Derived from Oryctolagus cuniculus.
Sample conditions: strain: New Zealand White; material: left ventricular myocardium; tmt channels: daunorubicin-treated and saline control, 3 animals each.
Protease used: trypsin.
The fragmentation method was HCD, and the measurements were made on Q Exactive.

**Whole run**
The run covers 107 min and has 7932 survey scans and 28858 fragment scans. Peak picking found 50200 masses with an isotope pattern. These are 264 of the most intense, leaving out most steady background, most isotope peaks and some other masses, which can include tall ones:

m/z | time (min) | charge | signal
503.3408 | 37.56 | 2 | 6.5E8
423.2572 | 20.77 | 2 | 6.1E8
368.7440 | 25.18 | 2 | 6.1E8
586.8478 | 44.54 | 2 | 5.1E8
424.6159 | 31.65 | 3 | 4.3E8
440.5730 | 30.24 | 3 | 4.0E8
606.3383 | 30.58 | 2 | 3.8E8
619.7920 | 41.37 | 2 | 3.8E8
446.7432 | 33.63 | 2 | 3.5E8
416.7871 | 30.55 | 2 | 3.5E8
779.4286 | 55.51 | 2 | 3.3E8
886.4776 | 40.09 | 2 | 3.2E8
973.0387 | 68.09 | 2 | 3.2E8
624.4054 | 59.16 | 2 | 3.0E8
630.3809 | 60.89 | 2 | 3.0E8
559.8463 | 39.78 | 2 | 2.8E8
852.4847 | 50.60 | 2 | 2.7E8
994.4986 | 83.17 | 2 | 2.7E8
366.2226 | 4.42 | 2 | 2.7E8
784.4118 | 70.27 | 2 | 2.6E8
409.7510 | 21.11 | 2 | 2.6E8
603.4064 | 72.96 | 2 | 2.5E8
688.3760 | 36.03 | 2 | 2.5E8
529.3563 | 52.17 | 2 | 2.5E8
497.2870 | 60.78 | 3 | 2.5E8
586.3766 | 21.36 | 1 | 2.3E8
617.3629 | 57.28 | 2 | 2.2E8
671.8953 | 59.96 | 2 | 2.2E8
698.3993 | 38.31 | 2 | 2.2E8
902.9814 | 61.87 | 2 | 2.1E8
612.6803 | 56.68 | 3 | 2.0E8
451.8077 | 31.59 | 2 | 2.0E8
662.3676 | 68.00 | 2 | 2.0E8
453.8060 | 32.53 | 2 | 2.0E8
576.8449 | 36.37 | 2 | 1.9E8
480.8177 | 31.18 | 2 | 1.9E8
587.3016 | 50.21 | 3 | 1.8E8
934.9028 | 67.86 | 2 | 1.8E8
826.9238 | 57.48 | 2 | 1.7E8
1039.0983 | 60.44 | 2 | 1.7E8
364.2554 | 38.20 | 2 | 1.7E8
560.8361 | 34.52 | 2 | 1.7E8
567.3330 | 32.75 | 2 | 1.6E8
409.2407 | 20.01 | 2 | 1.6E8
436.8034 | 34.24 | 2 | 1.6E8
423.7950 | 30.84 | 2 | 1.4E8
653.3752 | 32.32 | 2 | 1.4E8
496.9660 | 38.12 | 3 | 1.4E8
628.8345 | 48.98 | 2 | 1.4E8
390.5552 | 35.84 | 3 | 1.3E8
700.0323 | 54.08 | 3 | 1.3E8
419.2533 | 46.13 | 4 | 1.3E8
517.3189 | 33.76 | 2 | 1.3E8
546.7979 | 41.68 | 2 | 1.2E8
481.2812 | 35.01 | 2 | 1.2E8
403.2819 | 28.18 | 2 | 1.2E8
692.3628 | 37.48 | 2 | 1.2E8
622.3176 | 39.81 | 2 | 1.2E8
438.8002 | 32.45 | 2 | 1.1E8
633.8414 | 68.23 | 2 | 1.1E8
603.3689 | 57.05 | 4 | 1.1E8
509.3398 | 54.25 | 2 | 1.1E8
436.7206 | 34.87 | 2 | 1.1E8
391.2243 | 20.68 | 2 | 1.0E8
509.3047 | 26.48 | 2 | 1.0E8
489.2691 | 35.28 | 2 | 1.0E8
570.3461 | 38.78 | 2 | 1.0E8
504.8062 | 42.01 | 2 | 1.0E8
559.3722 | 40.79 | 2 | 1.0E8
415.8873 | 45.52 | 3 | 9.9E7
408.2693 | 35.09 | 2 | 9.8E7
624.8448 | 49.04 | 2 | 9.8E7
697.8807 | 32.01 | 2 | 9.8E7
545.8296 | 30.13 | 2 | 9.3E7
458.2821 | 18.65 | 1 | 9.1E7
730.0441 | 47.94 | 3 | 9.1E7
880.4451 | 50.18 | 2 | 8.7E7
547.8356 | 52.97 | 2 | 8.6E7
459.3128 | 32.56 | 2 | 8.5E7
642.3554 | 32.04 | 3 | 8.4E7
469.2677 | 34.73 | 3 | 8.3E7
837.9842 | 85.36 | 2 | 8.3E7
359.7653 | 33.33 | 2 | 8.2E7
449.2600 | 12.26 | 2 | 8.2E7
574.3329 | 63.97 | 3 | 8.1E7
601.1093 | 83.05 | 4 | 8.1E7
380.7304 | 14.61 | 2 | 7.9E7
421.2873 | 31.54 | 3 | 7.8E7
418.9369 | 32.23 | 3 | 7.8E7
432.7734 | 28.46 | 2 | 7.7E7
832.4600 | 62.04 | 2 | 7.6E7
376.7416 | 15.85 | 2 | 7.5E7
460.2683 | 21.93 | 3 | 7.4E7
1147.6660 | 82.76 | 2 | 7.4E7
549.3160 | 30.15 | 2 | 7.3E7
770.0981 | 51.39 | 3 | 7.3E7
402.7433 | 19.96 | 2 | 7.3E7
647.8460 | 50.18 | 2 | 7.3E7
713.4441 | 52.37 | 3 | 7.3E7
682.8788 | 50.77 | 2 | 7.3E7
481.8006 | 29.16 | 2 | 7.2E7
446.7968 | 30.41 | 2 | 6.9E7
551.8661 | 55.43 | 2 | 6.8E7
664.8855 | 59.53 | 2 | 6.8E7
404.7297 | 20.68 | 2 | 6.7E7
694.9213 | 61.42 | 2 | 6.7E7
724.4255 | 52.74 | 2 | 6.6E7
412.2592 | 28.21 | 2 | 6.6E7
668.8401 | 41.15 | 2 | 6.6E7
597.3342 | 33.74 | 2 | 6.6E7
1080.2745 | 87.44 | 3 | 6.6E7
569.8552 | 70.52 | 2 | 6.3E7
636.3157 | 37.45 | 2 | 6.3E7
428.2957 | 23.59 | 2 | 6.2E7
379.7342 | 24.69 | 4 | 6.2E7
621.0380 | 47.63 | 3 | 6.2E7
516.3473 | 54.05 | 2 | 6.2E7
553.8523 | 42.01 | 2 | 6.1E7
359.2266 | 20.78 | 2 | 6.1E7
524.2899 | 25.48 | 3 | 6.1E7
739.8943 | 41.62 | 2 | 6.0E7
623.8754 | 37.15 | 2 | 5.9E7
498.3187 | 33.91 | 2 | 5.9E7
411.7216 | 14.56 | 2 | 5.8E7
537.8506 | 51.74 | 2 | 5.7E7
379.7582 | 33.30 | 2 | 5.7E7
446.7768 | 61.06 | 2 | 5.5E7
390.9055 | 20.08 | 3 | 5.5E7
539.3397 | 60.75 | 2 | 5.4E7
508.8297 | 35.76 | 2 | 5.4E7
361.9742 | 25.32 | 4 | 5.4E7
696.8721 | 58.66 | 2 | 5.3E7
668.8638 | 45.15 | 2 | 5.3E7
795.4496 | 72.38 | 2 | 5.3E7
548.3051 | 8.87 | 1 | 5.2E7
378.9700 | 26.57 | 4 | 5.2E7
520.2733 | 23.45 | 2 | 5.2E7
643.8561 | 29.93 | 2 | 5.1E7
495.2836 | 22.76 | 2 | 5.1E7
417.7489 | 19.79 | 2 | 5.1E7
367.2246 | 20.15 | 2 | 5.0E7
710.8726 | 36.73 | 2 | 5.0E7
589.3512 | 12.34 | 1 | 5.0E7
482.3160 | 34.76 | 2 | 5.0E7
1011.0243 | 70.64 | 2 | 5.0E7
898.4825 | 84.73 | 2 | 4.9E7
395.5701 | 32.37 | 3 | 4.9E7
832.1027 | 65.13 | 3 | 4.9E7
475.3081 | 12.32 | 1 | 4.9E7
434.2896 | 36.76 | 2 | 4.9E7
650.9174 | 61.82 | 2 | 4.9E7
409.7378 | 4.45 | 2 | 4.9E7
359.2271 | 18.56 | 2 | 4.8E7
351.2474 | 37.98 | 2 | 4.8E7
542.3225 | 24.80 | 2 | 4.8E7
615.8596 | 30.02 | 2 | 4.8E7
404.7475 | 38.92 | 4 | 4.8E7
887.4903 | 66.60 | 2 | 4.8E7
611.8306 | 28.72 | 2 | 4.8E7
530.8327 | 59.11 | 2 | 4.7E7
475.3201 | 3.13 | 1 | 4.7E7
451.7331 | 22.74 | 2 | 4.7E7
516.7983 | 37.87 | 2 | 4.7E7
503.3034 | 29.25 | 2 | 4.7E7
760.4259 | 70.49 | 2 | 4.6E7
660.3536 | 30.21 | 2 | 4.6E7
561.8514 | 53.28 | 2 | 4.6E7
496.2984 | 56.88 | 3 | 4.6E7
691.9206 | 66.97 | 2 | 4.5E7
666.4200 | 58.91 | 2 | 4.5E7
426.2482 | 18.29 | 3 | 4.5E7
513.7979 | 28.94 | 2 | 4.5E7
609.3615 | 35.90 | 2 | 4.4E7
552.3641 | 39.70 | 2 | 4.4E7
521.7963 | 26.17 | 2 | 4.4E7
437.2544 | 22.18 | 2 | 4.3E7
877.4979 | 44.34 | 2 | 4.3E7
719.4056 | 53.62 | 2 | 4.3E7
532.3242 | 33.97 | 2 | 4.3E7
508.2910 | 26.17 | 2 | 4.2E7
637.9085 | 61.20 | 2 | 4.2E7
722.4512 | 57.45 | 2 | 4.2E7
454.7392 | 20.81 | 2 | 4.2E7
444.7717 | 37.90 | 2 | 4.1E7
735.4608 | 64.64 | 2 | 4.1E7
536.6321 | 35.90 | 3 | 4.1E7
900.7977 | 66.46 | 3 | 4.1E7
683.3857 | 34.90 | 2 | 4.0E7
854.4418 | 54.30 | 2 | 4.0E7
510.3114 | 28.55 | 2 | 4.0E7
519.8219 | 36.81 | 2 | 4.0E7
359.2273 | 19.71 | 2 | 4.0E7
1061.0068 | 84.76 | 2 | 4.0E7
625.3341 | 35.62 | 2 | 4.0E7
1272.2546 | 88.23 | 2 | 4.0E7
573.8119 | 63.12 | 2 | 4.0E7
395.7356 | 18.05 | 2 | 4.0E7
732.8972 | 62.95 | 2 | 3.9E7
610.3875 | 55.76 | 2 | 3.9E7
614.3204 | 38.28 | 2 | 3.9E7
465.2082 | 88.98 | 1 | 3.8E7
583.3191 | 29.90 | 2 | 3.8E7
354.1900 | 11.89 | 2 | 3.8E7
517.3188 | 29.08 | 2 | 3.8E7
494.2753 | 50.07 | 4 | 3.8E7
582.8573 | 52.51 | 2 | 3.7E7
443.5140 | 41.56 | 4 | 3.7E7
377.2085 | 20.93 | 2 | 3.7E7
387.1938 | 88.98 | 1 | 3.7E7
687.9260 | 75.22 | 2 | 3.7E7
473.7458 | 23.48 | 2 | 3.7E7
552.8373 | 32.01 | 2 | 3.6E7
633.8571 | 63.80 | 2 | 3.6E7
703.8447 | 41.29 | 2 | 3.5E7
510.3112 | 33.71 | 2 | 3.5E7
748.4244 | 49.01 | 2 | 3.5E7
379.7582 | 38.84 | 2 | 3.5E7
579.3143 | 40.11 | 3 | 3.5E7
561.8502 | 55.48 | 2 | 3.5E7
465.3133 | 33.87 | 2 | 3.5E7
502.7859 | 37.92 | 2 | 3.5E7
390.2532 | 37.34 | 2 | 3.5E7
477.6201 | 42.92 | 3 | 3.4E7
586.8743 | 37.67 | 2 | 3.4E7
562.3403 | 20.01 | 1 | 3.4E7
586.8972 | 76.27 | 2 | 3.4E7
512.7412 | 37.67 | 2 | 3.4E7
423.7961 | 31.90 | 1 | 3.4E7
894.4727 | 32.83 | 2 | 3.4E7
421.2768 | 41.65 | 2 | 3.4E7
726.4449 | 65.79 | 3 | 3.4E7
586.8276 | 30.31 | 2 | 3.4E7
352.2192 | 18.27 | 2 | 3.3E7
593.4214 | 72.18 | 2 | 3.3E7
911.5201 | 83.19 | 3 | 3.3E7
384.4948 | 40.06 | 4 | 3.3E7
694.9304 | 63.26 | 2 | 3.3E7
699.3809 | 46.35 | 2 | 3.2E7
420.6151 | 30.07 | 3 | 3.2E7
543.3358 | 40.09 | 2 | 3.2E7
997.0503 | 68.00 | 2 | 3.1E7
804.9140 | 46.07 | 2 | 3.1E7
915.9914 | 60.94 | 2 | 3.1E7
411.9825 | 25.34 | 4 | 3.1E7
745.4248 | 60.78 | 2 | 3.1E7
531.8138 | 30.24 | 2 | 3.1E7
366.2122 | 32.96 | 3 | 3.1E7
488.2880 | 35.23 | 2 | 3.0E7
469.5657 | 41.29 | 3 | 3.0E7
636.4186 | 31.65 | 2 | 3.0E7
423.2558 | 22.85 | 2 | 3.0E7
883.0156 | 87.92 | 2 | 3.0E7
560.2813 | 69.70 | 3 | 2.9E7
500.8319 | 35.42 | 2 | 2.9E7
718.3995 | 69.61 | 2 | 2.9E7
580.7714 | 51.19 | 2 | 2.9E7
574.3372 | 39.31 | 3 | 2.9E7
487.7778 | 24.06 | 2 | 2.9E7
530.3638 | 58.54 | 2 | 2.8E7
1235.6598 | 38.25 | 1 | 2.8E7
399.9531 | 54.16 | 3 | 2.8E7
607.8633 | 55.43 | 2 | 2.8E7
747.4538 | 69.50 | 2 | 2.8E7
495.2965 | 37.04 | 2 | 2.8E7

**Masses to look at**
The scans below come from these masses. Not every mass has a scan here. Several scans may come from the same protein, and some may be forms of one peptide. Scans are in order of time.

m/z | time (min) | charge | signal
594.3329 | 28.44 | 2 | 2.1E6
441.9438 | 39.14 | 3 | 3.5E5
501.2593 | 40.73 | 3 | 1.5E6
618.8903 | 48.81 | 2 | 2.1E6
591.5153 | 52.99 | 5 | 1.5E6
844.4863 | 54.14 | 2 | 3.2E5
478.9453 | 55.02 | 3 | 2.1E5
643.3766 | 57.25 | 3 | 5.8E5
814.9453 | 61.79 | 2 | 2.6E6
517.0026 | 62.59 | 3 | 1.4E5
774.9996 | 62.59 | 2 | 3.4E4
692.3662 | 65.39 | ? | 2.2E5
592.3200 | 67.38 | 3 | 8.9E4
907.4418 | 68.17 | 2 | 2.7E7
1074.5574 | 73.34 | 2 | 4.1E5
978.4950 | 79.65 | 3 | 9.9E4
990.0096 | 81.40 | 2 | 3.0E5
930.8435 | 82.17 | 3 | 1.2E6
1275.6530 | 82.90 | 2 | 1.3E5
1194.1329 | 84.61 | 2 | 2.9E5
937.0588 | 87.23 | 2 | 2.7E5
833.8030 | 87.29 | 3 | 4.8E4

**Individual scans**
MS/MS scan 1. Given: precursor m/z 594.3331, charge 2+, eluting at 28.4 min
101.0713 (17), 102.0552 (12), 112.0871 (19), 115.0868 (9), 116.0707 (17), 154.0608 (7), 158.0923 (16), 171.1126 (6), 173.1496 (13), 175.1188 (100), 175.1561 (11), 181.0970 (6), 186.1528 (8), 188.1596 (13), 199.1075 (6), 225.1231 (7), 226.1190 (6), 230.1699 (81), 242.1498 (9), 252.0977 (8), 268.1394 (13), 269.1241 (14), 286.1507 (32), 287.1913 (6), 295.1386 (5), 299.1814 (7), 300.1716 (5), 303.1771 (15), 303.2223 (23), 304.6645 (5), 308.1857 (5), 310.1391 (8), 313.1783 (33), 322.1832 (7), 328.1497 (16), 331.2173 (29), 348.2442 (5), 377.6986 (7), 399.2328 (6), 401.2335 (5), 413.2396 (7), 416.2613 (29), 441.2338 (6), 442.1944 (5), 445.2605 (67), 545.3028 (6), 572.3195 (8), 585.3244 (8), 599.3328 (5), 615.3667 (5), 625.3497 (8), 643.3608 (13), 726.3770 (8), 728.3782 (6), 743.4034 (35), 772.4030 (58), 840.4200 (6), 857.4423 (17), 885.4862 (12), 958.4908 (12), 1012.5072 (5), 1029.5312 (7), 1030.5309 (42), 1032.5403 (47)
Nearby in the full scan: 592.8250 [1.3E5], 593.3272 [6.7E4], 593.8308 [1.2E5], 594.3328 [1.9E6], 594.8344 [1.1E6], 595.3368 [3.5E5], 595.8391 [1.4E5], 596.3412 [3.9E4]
Proposed peptide: [TMT6plex]-TNPTEIQR
ID confidence: 0.99
Protein: Inter-alpha-trypsin inhibitor heavy chain4 (ITI-HC4, Q9GLY4)
Assigned peaks: 175.1188 [y1]; 303.1771 [y2]; 416.2613 [y3]; 545.3028 [y4]; 743.4034 [y6]; 857.4423 [y7]; 331.2173 [b1]; 445.2605 [b2]; 643.3608 [b4]; 772.4030 [b5]; 885.4862 [b6]; 158.0923 [y1-NH3]; 286.1507 [y2-NH3]; 399.2328 [y3-NH3]; 726.3770 [y6-NH3]; 840.4200 [y7-NH3]; 625.3497 [b4-H2O]; 303.2223 [a1]; 615.3667 [a4]; 585.3244 [precursor-H2O 2+]; 171.1126 [int(PT-CO)]; 181.0970 [int(PT-H2O)]; 199.1075 [int(PT)]; 242.1498 [int(IQ)]; 310.1391 [int(PTE-H2O)]; 328.1497 [int(PTE)]; 441.2338 [int(PTEI)]; 442.1944 [int(NPTE)]; 101.0713 [Q immonium]; 102.0552 [E immonium]; 112.0871 [R-NH3 immonium]; 230.1699 [whole tag]

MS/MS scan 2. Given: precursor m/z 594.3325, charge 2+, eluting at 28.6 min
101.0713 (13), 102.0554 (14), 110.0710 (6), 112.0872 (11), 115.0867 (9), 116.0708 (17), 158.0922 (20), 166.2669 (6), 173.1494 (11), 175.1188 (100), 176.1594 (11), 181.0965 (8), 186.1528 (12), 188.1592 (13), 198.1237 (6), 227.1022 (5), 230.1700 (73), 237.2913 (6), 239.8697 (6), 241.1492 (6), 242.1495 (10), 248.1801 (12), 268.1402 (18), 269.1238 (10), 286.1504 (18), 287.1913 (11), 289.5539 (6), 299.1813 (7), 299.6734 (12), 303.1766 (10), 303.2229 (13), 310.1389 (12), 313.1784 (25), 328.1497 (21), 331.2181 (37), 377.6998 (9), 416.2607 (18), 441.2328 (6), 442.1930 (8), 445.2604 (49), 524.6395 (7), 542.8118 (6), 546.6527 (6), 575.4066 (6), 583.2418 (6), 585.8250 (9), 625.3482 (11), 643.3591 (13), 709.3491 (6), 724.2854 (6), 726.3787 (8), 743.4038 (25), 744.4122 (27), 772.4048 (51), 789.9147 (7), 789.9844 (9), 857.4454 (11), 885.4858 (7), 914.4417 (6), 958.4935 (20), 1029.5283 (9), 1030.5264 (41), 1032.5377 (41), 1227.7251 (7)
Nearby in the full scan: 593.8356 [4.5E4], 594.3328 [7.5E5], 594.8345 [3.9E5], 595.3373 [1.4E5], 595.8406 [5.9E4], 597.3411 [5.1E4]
Same precursor as scan 1 and at about the same time. Recurring here: that scan's b4, b5, b6, y1, y2, y3, y6 and y7.
Proposed peptide: [TMT6plex]-TNPTEIQR
ID confidence: 0.98
Protein: Inter-alpha-trypsin inhibitor heavy chain4 (ITI-HC4, Q9GLY4)
Assigned peaks: 175.1188 [y1]; 303.1766 [y2]; 416.2607 [y3]; 743.4038 [y6]; 857.4454 [y7]; 331.2181 [b1]; 445.2604 [b2]; 643.3591 [b4]; 772.4048 [b5]; 885.4858 [b6]; 158.0922 [y1-NH3]; 286.1504 [y2-NH3]; 726.3787 [y6-NH3]; 625.3482 [b4-H2O]; 303.2229 [a1]; 744.4122 [a5]; 310.1389 [int(PTE-H2O)]; 328.1497 [int(PTE)]; 441.2328 [int(PTEI)]; 442.1930 [int(NPTE)]; 101.0713 [Q immonium]; 102.0554 [E immonium]; 112.0872 [R-NH3 immonium]; 230.1700 [whole tag]

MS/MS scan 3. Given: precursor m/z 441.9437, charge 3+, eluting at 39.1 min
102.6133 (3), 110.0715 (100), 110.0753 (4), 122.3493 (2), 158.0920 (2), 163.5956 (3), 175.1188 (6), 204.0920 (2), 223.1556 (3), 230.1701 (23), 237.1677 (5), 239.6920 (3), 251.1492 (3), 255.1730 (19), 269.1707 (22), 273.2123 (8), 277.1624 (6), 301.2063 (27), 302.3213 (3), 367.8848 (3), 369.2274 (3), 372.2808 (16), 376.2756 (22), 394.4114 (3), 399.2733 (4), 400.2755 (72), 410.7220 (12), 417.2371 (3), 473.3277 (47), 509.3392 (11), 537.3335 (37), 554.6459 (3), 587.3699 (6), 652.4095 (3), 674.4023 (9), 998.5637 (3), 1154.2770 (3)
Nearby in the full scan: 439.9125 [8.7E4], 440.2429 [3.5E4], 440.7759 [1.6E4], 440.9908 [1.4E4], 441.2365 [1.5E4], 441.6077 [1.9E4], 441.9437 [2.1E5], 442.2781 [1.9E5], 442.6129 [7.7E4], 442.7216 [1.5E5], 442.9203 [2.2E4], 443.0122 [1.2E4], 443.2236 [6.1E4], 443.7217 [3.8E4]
Proposed peptide: [TMT6plex]-AVHISNPK[TMT6plex]
ID confidence: 0.99
Protein: Phenylalanine--tRNA ligase beta subunit (FARSB, A0A5F9CFH0)
Assigned peaks: 376.2756 [y1]; 473.3277 [y2]; 237.1677 [y2 2+]; 587.3699 [y3]; 674.4023 [y4]; 301.2063 [b1]; 400.2755 [b2]; 537.3335 [b3]; 269.1707 [b3 2+]; 369.2274 [b5 2+]; 273.2123 [a1]; 372.2808 [a2]; 509.3392 [a3]; 223.1556 [int(HI-CO)]; 251.1492 [int(HI)]; 110.0715 [H immonium]; 230.1701 [whole tag]

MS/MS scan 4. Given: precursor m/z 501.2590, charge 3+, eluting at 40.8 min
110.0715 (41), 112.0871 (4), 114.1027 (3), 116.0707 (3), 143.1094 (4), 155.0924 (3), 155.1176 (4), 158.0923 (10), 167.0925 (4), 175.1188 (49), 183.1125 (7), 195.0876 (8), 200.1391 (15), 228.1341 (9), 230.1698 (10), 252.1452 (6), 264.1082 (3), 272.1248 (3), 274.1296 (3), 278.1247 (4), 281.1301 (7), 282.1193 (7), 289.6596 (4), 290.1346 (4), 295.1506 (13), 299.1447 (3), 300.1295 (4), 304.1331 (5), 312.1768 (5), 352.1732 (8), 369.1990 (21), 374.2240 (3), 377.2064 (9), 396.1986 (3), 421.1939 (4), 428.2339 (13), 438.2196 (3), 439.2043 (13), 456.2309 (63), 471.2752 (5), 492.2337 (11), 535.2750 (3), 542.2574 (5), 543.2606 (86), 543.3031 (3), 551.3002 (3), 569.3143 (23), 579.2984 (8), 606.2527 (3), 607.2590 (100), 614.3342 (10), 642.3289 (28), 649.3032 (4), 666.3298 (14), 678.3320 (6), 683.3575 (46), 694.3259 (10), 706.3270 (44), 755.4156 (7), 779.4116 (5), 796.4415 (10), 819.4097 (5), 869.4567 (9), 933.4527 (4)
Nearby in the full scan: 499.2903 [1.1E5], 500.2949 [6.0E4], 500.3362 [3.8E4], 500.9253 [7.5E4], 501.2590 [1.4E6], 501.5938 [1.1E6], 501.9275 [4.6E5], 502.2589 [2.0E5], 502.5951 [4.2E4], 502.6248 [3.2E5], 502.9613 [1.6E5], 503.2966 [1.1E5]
Proposed peptide: [TMT6plex]-M[Oxidation]DDVINISGHR
ID confidence: 0.99
Protein: Propionate--CoA ligase (ACSS1, G1T4S6)
Assigned peaks: 175.1188 [y1]; 312.1768 [y2]; 369.1990 [y3]; 456.2309 [y4]; 569.3143 [y5]; 683.3575 [y6]; 796.4415 [y7]; 377.2064 [b1]; 492.2337 [b2]; 607.2590 [b3]; 706.3270 [b4]; 819.4097 [b5]; 933.4527 [b6]; 158.0923 [y1-NH3]; 295.1506 [y2-NH3]; 352.1732 [y3-NH3]; 438.2196 [y4-H2O]; 439.2043 [y4-NH3]; 551.3002 [y5-H2O]; 666.3298 [y6-NH3]; 779.4116 [y7-NH3]; 428.2339 [b2-CH4SO]; 543.2606 [b3-CH4SO]; 642.3289 [b4-CH4SO]; 755.4156 [b5-CH4SO]; 869.4567 [b6-CH4SO]; 678.3320 [a4]; 167.0925 [int(GH-CO)]; 195.0876 [int(GH)]; 200.1391 [int(IN-CO)]; 228.1341 [int(IN)]; 264.1082 [int(SGH-H2O)]; 282.1193 [int(SGH)]; 110.0715 [H immonium]; 112.0871 [R-NH3 immonium]; 230.1698 [whole tag]

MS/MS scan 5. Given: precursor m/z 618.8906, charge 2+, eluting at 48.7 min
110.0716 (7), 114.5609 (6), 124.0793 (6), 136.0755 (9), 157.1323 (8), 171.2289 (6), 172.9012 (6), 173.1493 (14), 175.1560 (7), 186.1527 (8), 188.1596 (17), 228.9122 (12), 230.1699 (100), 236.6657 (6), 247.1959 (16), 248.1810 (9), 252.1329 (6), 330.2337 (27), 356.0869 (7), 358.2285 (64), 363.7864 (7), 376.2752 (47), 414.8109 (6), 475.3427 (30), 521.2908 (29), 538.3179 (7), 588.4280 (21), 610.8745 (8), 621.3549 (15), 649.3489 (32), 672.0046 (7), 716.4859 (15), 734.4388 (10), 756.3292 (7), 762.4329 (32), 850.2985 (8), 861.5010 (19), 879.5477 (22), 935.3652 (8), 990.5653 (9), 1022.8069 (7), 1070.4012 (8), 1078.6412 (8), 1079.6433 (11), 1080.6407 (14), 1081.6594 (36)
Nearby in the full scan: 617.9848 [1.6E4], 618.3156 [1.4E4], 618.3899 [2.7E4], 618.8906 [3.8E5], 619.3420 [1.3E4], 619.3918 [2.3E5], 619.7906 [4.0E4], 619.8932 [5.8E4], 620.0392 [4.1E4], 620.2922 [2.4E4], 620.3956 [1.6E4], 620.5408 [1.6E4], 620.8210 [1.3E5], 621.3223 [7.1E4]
Proposed peptide: [TMT6plex]-YAGQIVK[TMT6plex]
ID confidence: 0.30
Also possible: other (confidence 0.70)
Protein: IQ motif and ubiquitin domain containing (IQUB, G1SXF8), if the peptide is right
Assigned peaks: 376.2752 [y1]; 475.3427 [y2]; 588.4280 [y3]; 716.4859 [y4]; 521.2908 [b3]; 649.3489 [b4]; 762.4329 [b5]; 861.5010 [b6]; 621.3549 [a4]; 734.4388 [a5]; 136.0755 [Y immonium]; 230.1699 [whole tag]

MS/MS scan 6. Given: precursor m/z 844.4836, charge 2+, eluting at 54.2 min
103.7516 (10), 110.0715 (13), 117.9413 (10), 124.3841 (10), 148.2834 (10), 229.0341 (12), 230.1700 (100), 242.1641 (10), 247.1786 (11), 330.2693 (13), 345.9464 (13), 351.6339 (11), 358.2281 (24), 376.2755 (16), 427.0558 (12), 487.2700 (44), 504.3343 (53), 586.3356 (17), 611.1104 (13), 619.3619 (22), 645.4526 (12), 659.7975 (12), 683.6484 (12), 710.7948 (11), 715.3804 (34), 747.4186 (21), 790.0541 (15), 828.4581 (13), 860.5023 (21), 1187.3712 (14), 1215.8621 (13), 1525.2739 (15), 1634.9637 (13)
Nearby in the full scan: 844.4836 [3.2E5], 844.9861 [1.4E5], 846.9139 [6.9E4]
Proposed peptide: [TMT6plex]-QEVEILQDQK[TMT6plex]
ID confidence: 0.99
Protein: Myosin XVIIIB (MYO18B, G1SRL9)
Assigned peaks: 376.2755 [y1]; 504.3343 [y2]; 619.3619 [y3]; 747.4186 [y4]; 860.5023 [y5]; 358.2281 [b1]; 487.2700 [b2]; 586.3356 [b3]; 715.3804 [b4]; 828.4581 [b5]; 230.1700 [whole tag]

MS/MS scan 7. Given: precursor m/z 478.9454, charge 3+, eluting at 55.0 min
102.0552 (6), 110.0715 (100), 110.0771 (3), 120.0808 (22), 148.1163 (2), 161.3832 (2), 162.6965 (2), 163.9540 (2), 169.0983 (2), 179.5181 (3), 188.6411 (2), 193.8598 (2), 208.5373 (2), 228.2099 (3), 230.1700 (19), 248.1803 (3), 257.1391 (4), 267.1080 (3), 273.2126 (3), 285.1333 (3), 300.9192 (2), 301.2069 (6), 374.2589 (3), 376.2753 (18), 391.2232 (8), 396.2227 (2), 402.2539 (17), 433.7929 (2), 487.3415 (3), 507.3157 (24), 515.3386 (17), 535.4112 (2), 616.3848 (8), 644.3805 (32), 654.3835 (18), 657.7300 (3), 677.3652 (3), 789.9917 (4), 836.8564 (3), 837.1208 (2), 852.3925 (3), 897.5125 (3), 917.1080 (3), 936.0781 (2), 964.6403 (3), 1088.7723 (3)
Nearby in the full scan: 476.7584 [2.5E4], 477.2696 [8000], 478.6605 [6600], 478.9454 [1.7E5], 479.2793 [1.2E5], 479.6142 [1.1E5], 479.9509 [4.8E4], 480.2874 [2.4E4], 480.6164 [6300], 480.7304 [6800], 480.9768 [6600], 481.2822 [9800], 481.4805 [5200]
Proposed peptide: [TMT6plex]-ATIEHFMK[TMT6plex]
ID confidence: 0.99
Protein: BAG family molecular chaperone regulator 1 (BAG1, G1SW75)
Assigned peaks: 376.2753 [y1]; 188.6411 [y1 2+]; 507.3157 [y2]; 654.3835 [y3]; 396.2227 [y4 2+]; 301.2069 [b1]; 402.2539 [b2]; 515.3386 [b3]; 644.3805 [b4]; 391.2232 [b5 2+]; 273.2126 [a1]; 374.2589 [a2]; 487.3415 [a3]; 616.3848 [a4]; 257.1391 [int(HF-CO)]; 267.1080 [int(EH)]; 285.1333 [int(HF)]; 102.0552 [E immonium]; 110.0715 [H immonium]; 120.0808 [F immonium]; 230.1700 [whole tag]

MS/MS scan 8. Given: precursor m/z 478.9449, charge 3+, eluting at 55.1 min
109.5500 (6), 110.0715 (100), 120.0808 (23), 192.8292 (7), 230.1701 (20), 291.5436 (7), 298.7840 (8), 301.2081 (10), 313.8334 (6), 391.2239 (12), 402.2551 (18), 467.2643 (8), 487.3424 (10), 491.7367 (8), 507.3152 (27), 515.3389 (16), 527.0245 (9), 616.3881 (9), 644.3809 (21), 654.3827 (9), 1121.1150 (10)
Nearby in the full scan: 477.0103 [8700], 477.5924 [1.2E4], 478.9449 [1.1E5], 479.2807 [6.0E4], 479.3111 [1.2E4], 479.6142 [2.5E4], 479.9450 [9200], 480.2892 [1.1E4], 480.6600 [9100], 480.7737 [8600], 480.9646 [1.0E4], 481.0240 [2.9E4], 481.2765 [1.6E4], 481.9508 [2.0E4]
Same precursor as scan 7 and at about the same time. The peaks in common include scan 7's b1, b2, b3, b4, b5 2+, y2 and y3.
Proposed peptide: [TMT6plex]-ATIEHFMK[TMT6plex]
ID confidence: 0.99
Protein: BAG family molecular chaperone regulator 1 (BAG1, G1SW75)
Assigned peaks: 507.3152 [y2]; 654.3827 [y3]; 301.2081 [b1]; 402.2551 [b2]; 515.3389 [b3]; 644.3809 [b4]; 391.2239 [b5 2+]; 487.3424 [a3]; 616.3881 [a4]; 110.0715 [H immonium]; 120.0808 [F immonium]; 230.1701 [whole tag]

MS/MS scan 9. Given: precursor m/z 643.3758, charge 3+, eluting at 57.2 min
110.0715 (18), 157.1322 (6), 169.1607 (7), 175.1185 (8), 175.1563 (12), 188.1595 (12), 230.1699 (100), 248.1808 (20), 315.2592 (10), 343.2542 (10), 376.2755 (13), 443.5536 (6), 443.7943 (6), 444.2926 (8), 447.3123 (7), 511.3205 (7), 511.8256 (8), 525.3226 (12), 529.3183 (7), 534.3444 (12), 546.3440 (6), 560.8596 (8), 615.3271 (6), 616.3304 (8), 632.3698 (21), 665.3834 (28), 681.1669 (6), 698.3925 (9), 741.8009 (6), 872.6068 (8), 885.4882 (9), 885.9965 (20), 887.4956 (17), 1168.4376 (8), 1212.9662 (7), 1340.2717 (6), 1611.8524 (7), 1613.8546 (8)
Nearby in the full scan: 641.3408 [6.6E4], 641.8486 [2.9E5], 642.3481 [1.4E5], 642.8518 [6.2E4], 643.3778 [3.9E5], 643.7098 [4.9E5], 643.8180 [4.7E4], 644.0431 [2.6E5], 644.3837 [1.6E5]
Proposed peptide: [TMT6plex]-IGEK[TMT6plex]YVDMSAK[TMT6plex]
ID confidence: 0.99
Protein: ATP synthase peripheral stalk subunit OSCP, mitochondrial (ATP5PO, A0A5F9C153)
Assigned peaks: 376.2755 [y1]; 447.3123 [y2]; 534.3444 [y3]; 665.3834 [y4]; 343.2542 [b1]; 529.3183 [b3]; 443.7943 [b4 2+]; 525.3226 [b5 2+]; 632.3698 [b7 2+]; 315.2592 [a1]; 230.1699 [whole tag]

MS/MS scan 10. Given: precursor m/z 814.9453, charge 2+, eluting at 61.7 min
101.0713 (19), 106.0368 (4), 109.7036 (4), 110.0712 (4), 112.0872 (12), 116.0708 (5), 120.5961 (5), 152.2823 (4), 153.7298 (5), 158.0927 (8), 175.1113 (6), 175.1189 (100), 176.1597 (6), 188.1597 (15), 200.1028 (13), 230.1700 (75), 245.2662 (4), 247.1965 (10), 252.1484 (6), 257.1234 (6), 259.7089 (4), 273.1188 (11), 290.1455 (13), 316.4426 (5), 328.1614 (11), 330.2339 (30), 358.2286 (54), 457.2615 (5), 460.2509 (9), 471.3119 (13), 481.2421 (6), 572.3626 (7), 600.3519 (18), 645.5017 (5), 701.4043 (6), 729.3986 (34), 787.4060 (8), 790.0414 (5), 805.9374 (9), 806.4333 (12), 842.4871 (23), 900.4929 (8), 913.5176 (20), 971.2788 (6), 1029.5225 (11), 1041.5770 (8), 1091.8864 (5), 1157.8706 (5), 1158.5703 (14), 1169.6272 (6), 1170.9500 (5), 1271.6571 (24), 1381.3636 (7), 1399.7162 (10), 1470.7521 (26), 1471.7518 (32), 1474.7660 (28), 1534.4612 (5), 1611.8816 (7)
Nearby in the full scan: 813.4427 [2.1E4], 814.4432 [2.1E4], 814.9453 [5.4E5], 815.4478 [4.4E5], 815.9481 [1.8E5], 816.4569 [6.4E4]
Proposed peptide: [TMT6plex]-QLEELAQQAVDR
ID confidence: 0.99
Protein: Glutathione synthetase (GSS, G1SH63)
Assigned peaks: 175.1189 [y1]; 290.1455 [y2]; 460.2509 [y4]; 787.4060 [y7]; 900.4929 [y8]; 1029.5225 [y9]; 1158.5703 [y10]; 1271.6571 [y11]; 358.2286 [b1]; 471.3119 [b2]; 600.3519 [b3]; 729.3986 [b4]; 842.4871 [b5]; 913.5176 [b6]; 1041.5770 [b7]; 1169.6272 [b8]; 158.0927 [y1-NH3]; 273.1188 [y2-NH3]; 330.2339 [a1]; 572.3626 [a3]; 701.4043 [a4]; 805.9374 [precursor-H2O 2+]; 806.4333 [precursor-NH3 2+]; 200.1028 [int(AQ)]; 257.1234 [int(QQ)]; 328.1614 [int(AQQ)]; 101.0713 [Q immonium]; 112.0872 [R-NH3 immonium]; 230.1700 [whole tag]

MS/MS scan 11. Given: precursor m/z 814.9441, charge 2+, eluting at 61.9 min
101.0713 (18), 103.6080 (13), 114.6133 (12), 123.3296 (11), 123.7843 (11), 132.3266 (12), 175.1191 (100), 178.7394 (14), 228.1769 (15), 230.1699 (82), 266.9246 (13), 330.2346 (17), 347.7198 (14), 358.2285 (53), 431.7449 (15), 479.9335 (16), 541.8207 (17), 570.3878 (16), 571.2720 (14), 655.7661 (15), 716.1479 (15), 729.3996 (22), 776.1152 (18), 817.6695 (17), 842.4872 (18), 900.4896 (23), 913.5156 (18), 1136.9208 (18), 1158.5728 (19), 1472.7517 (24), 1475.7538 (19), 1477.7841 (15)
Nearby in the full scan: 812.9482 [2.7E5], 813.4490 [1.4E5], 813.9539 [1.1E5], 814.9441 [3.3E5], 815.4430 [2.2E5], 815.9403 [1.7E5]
The same precursor as scan 10 and at about the same time. The peaks in common include that scan's b1, b4, b5, b6, y1, y8 and y10.
Proposed peptide: [TMT6plex]-QLEELAQQAVDR
ID confidence: 0.99
Protein: Glutathione synthetase (GSS, G1SH63)
Assigned peaks: 175.1191 [y1]; 900.4896 [y8]; 1158.5728 [y10]; 358.2285 [b1]; 729.3996 [b4]; 842.4872 [b5]; 913.5156 [b6]; 330.2346 [a1]; 101.0713 [Q immonium]; 230.1699 [whole tag]

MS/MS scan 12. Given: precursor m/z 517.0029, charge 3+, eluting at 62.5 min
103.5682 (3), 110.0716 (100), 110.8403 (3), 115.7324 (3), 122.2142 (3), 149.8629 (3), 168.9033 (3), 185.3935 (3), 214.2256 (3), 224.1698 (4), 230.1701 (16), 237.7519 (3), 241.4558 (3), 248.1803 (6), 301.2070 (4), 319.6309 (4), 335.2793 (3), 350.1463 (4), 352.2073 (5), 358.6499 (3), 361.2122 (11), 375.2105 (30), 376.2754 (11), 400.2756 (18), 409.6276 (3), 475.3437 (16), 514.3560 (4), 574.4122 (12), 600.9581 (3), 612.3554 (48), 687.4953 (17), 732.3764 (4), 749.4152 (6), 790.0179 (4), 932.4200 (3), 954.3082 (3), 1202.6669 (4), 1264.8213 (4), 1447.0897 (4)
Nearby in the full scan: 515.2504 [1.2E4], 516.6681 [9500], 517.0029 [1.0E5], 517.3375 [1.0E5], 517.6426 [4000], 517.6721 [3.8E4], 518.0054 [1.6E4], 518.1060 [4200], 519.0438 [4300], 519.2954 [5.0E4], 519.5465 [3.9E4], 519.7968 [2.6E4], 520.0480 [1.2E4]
Proposed peptide: [TMT6plex]-AVPDHILVVK[TMT6plex]
ID confidence: 0.99
Protein: Propionate--CoA ligase (ACSS1, G1T4S6)
Assigned peaks: 376.2754 [y1]; 475.3437 [y2]; 574.4122 [y3]; 687.4953 [y4]; 301.2070 [b1]; 400.2756 [b2]; 612.3554 [b4]; 749.4152 [b5]; 375.2105 [b5 2+]; 350.1463 [int(PDH)]; 110.0716 [H immonium]; 230.1701 [whole tag]

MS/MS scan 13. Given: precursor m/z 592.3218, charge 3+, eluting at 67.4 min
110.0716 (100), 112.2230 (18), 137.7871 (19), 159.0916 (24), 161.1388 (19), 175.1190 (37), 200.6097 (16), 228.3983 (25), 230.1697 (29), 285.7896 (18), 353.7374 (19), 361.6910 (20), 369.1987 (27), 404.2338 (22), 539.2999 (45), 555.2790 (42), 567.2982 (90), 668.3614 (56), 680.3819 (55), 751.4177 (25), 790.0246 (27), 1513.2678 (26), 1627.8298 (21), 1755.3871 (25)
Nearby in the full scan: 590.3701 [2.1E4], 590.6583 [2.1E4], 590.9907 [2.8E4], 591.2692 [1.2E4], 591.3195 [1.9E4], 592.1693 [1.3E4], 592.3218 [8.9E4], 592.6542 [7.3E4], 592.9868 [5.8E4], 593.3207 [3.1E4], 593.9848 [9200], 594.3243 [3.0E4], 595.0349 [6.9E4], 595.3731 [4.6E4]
Proposed peptide: [TMT6plex]-SSYLANEILWGHR
ID confidence: 0.99
Protein: Inward rectifier potassium channel 2 (KCNJ2, P49656)
Assigned peaks: 175.1190 [y1]; 369.1987 [y3]; 555.2790 [y4]; 668.3614 [y5]; 404.2338 [b2]; 567.2982 [b3]; 680.3819 [b4]; 751.4177 [b5]; 539.2999 [a3]; 110.0716 [H immonium]; 159.0916 [W immonium]; 230.1697 [whole tag]

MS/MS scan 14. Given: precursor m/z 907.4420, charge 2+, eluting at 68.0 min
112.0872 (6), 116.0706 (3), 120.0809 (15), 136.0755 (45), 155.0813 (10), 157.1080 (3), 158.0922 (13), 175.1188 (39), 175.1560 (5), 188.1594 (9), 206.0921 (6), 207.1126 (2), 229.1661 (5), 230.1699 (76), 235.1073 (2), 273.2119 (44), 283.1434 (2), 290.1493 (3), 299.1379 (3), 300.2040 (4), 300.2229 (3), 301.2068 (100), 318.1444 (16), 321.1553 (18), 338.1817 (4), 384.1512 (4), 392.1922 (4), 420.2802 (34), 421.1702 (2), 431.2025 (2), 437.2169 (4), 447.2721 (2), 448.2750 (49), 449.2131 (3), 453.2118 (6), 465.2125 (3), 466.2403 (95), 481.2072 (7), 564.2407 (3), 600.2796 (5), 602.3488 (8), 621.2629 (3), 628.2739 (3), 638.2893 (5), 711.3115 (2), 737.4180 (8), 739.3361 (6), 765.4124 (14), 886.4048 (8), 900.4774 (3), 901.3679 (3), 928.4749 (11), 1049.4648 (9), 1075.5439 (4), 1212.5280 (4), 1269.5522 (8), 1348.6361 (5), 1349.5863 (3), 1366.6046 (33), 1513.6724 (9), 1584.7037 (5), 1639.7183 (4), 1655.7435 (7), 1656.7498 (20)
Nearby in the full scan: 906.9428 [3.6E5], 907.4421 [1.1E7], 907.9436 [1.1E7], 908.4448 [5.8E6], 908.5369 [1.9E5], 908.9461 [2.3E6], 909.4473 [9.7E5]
Proposed peptide: [TMT6plex]-AFPGYYFTGDGAYR
ID confidence: 0.99
Protein: Propionate--CoA ligase (ACSS1, G1T4S6)
Assigned peaks: 175.1188 [y1]; 338.1817 [y2]; 466.2403 [y4]; 638.2893 [y6]; 739.3361 [y7]; 886.4048 [y8]; 1049.4648 [y9]; 1212.5280 [y10]; 1269.5522 [y11]; 1366.6046 [y12]; 1513.6724 [y13]; 301.2068 [b1]; 448.2750 [b2]; 602.3488 [b4]; 765.4124 [b5]; 928.4749 [b6]; 1075.5439 [b7]; 1348.6361 [b10]; 157.1080 [y1-H2O]; 158.0922 [y1-NH3]; 321.1553 [y2-NH3]; 392.1922 [y3-NH3]; 449.2131 [y4-NH3]; 564.2407 [y5-NH3]; 621.2629 [y6-NH3]; 1349.5863 [y12-NH3]; 273.2119 [a1]; 420.2802 [a2]; 737.4180 [a5]; 900.4774 [a6]; 155.0813 [int(PG)]; 207.1126 [int(AY-CO)]; 235.1073 [int(AY)]; 318.1444 [int(PGY)]; 421.1702 [int(FTGD)]; 465.2125 [int(FPGY)]; 481.2072 [int(PGYY)]; 628.2739 [int(PGYYF)]; 112.0872 [R-NH3 immonium]; 120.0809 [F immonium]; 136.0755 [Y immonium]; 230.1699 [whole tag]

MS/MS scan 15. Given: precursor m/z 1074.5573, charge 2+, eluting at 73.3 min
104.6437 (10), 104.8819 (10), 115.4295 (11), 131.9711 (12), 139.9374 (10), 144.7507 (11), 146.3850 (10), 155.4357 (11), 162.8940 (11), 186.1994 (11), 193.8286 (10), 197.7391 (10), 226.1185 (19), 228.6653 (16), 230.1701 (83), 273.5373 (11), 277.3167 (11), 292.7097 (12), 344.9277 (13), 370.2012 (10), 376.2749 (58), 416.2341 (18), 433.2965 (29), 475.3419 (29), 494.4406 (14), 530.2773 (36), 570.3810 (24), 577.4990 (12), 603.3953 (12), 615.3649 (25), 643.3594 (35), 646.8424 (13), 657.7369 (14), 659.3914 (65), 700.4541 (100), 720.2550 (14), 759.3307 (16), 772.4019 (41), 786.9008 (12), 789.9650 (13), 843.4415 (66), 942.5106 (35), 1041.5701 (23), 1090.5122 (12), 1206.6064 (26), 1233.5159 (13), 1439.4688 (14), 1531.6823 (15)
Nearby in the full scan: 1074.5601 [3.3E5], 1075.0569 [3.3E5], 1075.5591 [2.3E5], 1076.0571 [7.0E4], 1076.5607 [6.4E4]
Proposed peptide: [TMT6plex]-GENLEAVVC[Methylthio]EEPQVK[TMT6plex]
ID confidence: 0.99
Protein: CD99 antigen-like protein 2 (CD99L2, G1TC74)
Assigned peaks: 376.2749 [y1]; 475.3419 [y2]; 603.3953 [y3]; 700.4541 [y4]; 1206.6064 [y8]; 416.2341 [b2]; 530.2773 [b3]; 643.3594 [b4]; 772.4019 [b5]; 843.4415 [b6]; 942.5106 [b7]; 1041.5701 [b8]; 1090.5122 [y7-NH3]; 615.3649 [a4]; 226.1185 [int(PQ)]; 230.1701 [whole tag]

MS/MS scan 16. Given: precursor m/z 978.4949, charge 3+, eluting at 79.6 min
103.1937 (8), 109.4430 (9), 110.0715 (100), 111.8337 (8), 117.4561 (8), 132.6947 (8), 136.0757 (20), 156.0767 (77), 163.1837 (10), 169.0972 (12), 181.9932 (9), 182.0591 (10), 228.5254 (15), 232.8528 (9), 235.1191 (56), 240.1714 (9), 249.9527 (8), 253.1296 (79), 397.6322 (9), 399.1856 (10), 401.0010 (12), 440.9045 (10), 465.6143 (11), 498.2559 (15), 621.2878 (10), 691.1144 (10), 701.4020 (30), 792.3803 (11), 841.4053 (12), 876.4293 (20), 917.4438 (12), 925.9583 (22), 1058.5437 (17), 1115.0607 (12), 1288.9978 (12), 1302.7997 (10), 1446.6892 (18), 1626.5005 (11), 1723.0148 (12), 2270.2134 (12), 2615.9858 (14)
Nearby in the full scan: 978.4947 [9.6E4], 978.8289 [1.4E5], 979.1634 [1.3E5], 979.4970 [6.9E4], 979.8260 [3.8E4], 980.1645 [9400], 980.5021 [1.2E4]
Proposed peptide: [TMT6plex]-LGTAEIEDAMADHPAVPETAVIGYPH
ID confidence: 0.90
Protein: Propionate--CoA ligase (ACSS1, G1T4S6)
Assigned peaks: 156.0767 [y1]; 253.1296 [y2]; 701.4020 [b5]; 1058.5437 [b8]; 1446.6892 [b12]; 792.3803 [b13 2+]; 876.4293 [b15 2+]; 925.9583 [b16 2+]; 235.1191 [y2-H2O]; 169.0972 [int(PA)]; 399.1856 [int(PETA)]; 498.2559 [int(PETAV)]; 110.0715 [H immonium]; 136.0757 [Y immonium]

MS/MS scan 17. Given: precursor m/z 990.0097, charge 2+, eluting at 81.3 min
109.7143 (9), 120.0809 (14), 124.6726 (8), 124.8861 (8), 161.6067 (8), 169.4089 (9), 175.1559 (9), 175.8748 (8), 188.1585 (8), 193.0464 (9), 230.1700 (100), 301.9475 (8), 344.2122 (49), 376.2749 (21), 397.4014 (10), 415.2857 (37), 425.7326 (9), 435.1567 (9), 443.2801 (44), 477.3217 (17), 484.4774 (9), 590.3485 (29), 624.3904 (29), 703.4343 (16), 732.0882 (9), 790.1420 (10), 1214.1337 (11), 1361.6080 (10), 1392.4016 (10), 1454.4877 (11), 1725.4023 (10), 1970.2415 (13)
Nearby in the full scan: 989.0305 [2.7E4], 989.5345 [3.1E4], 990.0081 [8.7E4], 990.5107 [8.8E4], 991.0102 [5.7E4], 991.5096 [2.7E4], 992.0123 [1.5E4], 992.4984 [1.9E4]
Proposed peptide: [TMT6plex]-NVFIEC[Methylthio]TGTDFTK[TMT6plex]
ID confidence: 0.99
Protein: Phenylalanine--tRNA ligase beta subunit (FARSB, A0A5F9CFH0)
Assigned peaks: 376.2749 [y1]; 477.3217 [y2]; 624.3904 [y3]; 344.2122 [b1]; 443.2801 [b2]; 590.3485 [b3]; 703.4343 [b4]; 415.2857 [a2]; 120.0809 [F immonium]; 230.1700 [whole tag]

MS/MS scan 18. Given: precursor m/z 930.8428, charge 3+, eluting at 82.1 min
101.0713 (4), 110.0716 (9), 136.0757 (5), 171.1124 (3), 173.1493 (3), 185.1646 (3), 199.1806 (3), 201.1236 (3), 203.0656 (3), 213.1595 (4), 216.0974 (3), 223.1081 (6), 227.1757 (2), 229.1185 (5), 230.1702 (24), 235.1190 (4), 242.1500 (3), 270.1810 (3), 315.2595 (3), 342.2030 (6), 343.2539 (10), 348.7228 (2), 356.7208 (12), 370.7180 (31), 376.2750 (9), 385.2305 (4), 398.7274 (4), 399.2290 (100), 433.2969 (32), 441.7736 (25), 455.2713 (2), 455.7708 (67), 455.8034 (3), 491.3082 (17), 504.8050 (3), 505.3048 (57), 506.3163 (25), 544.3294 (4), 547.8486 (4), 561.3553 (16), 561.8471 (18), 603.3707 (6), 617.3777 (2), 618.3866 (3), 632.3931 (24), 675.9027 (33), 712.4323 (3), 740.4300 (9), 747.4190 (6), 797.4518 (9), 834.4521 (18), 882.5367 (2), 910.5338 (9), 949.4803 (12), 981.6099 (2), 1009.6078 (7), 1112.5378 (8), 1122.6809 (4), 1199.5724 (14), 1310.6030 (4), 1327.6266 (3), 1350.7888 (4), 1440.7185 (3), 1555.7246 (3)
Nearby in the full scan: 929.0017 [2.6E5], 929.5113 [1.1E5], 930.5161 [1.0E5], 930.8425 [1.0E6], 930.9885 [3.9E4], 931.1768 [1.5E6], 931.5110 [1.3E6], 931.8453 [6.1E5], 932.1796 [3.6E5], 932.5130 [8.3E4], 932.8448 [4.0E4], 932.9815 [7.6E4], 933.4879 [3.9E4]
Proposed peptide: [TMT6plex]-IYPHGLVLLDLQSYDSDAQGK[TMT6plex]
ID confidence: 0.99
Protein: Spermine synthase (SMS, G1SQ52)
Assigned peaks: 376.2750 [y1]; 433.2969 [y2]; 561.3553 [y3]; 632.3931 [y4]; 747.4190 [y5]; 834.4521 [y6]; 949.4803 [y7]; 1112.5378 [y8]; 1199.5724 [y9]; 1327.6266 [y10]; 1440.7185 [y11]; 343.2539 [b1]; 506.3163 [b2]; 603.3707 [b3]; 740.4300 [b4]; 370.7180 [b4 2+]; 797.4518 [b5]; 399.2290 [b5 2+]; 910.5338 [b6]; 455.7708 [b6 2+]; 1009.6078 [b7]; 505.3048 [b7 2+]; 1122.6809 [b8]; 561.8471 [b8 2+]; 618.3866 [b9 2+]; 1350.7888 [b10]; 675.9027 [b10 2+]; 544.3294 [y3-NH3]; 1310.6030 [y10-NH3]; 315.2595 [a1]; 712.4323 [a4]; 882.5367 [a6]; 981.6099 [a7]; 171.1124 [int(GL)]; 185.1646 [int(LV-CO)]; 199.1806 [int(LL-CO)]; 201.1236 [int(LD-CO)]; 203.0656 [int(DS)]; 213.1595 [int(LV)]; 216.0974 [int(QS)]; 227.1757 [int(LL)]; 229.1185 [int(LD)]; 235.1190 [int(PH)]; 242.1500 [int(LQ)]; 270.1810 [int(GLV)]; 342.2030 [int(LLD)]; 617.3777 [int(PHGLVL)]; 101.0713 [Q immonium]; 110.0716 [H immonium]; 136.0757 [Y immonium]; 230.1702 [whole tag]

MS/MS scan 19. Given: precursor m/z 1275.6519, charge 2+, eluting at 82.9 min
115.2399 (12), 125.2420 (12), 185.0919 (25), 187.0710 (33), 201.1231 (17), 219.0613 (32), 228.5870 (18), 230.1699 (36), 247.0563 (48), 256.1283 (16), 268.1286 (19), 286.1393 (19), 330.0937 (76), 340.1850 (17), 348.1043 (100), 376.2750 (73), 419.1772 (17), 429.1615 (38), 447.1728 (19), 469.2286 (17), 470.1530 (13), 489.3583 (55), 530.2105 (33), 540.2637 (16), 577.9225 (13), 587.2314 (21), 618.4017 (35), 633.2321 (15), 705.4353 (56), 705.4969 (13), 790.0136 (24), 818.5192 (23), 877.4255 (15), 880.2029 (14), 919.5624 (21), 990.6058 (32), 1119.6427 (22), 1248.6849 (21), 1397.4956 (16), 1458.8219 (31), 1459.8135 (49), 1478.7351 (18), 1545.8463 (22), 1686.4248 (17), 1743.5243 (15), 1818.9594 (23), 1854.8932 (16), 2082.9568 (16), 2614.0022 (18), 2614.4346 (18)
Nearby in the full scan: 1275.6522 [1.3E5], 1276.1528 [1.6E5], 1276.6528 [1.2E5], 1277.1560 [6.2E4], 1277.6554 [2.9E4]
Proposed peptide: GEVPC[Methylthio]TVTTASPLEEATLSELK[TMT6plex]
ID confidence: 0.99
Protein: ATP synthase peripheral stalk subunit OSCP, mitochondrial (ATP5PO, A0A5F9C153)
Assigned peaks: 376.2750 [y1]; 489.3583 [y2]; 618.4017 [y3]; 705.4353 [y4]; 818.5192 [y5]; 919.5624 [y6]; 990.6058 [y7]; 1119.6427 [y8]; 1248.6849 [y9]; 1458.8219 [y11]; 1545.8463 [y12]; 187.0710 [b2]; 286.1393 [b3]; 633.2321 [b6]; 268.1286 [b3-H2O]; 256.1283 [int(ASP)]; 330.0937 [int(PC[Methylthio]T-H2O)]; 340.1850 [int(PLE)]; 348.1043 [int(PC[Methylthio]T)]; 447.1728 [int(VPC[Methylthio]T)]; 469.2286 [int(PLEE)]; 540.2637 [int(PLEEA)]; 230.1699 [whole tag]; 1459.8135 [y11 M+1]

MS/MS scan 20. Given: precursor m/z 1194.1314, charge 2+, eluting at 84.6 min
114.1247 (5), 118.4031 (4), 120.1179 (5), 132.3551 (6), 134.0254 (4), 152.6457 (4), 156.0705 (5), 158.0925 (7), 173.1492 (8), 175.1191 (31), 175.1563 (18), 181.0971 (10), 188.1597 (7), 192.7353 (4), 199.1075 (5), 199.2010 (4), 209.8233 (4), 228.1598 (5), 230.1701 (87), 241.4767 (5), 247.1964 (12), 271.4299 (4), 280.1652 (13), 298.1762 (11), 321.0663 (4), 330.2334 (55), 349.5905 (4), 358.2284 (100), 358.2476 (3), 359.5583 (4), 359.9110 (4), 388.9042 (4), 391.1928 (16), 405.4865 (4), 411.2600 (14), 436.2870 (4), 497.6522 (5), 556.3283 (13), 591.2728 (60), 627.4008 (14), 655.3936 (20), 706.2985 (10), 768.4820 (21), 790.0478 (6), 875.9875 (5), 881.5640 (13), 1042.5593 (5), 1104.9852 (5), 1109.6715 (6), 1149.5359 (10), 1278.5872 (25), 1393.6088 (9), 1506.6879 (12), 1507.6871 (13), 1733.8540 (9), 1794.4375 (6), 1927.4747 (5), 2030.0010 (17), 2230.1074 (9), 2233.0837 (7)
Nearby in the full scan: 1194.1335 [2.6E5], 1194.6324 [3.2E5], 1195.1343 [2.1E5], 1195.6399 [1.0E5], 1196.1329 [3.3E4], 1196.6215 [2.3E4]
Proposed peptide: [TMT6plex]-QPTVLILDEATSALDAESER
ID confidence: 0.99
Protein: Mitochondrial potassium channel ATP-binding subunit (ABCB8, G1SVN5)
Assigned peaks: 175.1191 [y1]; 391.1928 [y3]; 591.2728 [y5]; 706.2985 [y6]; 1149.5359 [y11]; 1278.5872 [y12]; 1393.6088 [y13]; 1506.6879 [y14]; 358.2284 [b1]; 556.3283 [b3]; 655.3936 [b4]; 768.4820 [b5]; 881.5640 [b6]; 1109.6715 [b8]; 158.0925 [y1-NH3]; 330.2334 [a1]; 627.4008 [a4]; 181.0971 [int(PT-H2O)]; 199.1075 [int(PT)]; 280.1652 [int(PTV-H2O)]; 298.1762 [int(PTV)]; 411.2600 [int(PTVL)]; 230.1701 [whole tag]; 1507.6871 [y14 M+1]

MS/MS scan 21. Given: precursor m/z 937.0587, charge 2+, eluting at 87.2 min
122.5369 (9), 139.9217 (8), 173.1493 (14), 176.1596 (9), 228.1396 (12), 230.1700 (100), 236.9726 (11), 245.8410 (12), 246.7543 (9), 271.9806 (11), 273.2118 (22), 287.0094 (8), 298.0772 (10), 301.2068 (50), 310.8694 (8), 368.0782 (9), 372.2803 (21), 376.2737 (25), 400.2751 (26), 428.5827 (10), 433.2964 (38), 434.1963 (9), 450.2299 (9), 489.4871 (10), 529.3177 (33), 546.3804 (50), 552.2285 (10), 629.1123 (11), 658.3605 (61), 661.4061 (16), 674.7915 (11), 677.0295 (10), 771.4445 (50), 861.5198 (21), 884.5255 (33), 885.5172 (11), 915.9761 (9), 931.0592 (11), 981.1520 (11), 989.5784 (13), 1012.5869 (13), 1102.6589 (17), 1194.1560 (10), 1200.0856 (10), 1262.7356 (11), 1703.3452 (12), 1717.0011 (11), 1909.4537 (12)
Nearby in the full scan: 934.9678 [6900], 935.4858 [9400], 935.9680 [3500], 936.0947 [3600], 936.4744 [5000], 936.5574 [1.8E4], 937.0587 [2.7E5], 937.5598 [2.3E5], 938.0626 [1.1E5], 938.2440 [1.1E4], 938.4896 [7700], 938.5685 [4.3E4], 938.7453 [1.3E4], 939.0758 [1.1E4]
Proposed peptide: [TMT6plex]-AVEELLQSLDLGK[TMT6plex]
ID confidence: 0.99
Protein: Myosin XVIIIB (MYO18B, G1SRL9)
Assigned peaks: 376.2737 [y1]; 433.2964 [y2]; 546.3804 [y3]; 661.4061 [y4]; 861.5198 [y6]; 989.5784 [y7]; 1102.6589 [y8]; 301.2068 [b1]; 400.2751 [b2]; 529.3177 [b3]; 658.3605 [b4]; 771.4445 [b5]; 884.5255 [b6]; 1012.5869 [b7]; 273.2118 [a1]; 372.2803 [a2]; 230.1700 [whole tag]

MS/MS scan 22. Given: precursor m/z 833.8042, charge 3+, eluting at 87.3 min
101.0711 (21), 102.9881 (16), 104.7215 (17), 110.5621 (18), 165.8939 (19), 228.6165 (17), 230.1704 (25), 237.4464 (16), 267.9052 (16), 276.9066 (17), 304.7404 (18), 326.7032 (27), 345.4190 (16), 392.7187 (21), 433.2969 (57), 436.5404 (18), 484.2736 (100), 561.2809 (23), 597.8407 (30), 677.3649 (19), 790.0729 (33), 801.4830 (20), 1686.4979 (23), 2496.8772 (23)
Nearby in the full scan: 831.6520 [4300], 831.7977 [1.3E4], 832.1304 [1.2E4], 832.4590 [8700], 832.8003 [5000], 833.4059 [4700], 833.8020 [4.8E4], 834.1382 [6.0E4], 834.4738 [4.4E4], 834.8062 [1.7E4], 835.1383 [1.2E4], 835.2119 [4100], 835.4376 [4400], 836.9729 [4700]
Proposed peptide: [TMT6plex]-THALLSDVQLLLGTMEDGK[TMT6plex]
ID confidence: 0.90
Protein: Myosin XVIIIB (MYO18B, G1SRL9)
Assigned peaks: 433.2969 [y2]; 677.3649 [y4]; 326.7032 [b4 2+]; 484.2736 [b7 2+]; 597.8407 [b9 2+]; 101.0711 [Q immonium]; 230.1704 [whole tag]

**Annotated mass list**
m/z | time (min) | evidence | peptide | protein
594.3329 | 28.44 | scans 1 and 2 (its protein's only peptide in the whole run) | [TMT6plex]-TNPTEIQR | ITI-HC4 (rests on one peptide)
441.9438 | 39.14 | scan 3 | [TMT6plex]-AVHISNPK[TMT6plex] | FARSB
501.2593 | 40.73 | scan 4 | [TMT6plex]-M[Oxidation]DDVINISGHR | ACSS1
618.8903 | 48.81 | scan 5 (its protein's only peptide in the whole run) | [TMT6plex]-YAGQIVK[TMT6plex] (only a guess) | IQUB, if the peptide is right (rests on one peptide)
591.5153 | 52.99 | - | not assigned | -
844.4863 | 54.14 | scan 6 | [TMT6plex]-QEVEILQDQK[TMT6plex] | MYO18B
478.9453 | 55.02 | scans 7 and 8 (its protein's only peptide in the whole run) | [TMT6plex]-ATIEHFMK[TMT6plex] | BAG1 (rests on one peptide)
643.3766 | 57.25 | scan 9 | [TMT6plex]-IGEK[TMT6plex]YVDMSAK[TMT6plex] | ATP5PO
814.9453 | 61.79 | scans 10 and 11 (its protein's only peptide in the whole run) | [TMT6plex]-QLEELAQQAVDR | GSS (rests on one peptide)
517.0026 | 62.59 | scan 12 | [TMT6plex]-AVPDHILVVK[TMT6plex] | ACSS1
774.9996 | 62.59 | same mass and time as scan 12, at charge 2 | [TMT6plex]-AVPDHILVVK[TMT6plex] | ACSS1
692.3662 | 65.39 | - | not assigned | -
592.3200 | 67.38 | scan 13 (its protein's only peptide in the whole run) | [TMT6plex]-SSYLANEILWGHR | KCNJ2 (rests on one peptide)
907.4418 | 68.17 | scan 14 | [TMT6plex]-AFPGYYFTGDGAYR | ACSS1
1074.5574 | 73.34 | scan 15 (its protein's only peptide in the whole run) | [TMT6plex]-GENLEAVVC[Methylthio]EEPQVK[TMT6plex] | CD99L2 (rests on one peptide)
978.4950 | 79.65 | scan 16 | [TMT6plex]-LGTAEIEDAMADHPAVPETAVIGYPH | ACSS1
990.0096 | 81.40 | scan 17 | [TMT6plex]-NVFIEC[Methylthio]TGTDFTK[TMT6plex] | FARSB
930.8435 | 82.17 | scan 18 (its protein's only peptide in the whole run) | [TMT6plex]-IYPHGLVLLDLQSYDSDAQGK[TMT6plex] | SMS (rests on one peptide)
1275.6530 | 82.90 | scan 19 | GEVPC[Methylthio]TVTTASPLEEATLSELK[TMT6plex] | ATP5PO
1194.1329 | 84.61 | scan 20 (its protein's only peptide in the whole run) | [TMT6plex]-QPTVLILDEATSALDAESER | ABCB8 (rests on one peptide)
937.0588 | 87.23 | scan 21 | [TMT6plex]-AVEELLQSLDLGK[TMT6plex] | MYO18B
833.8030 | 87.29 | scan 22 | [TMT6plex]-THALLSDVQLLLGTMEDGK[TMT6plex] | MYO18B

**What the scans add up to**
- Scans 3 and 17: 2 peptides of Phenylalanine--tRNA ligase beta subunit (FARSB, A0A5F9CFH0). These scans cover residues 250-262 and 436-443 of its 589 residues.
- Scans 4, 12, 14 and 16: 4 peptides of Propionate--CoA ligase (ACSS1, G1T4S6). These scans cover residues 466-479, 491-527 and 566-575 of its 631 residues.
- Scans 6, 21 and 22: 3 peptides of Myosin XVIIIB (MYO18B, G1SRL9). These scans cover residues 1230-1242, 1594-1603 and 1741-1759 of its 2502 residues.
- Scans 9 and 19: 2 peptides of ATP synthase peripheral stalk subunit OSCP, mitochondrial (ATP5PO, A0A5F9C153). These scans cover residues 137-158 and 189-199 of its 234 residues.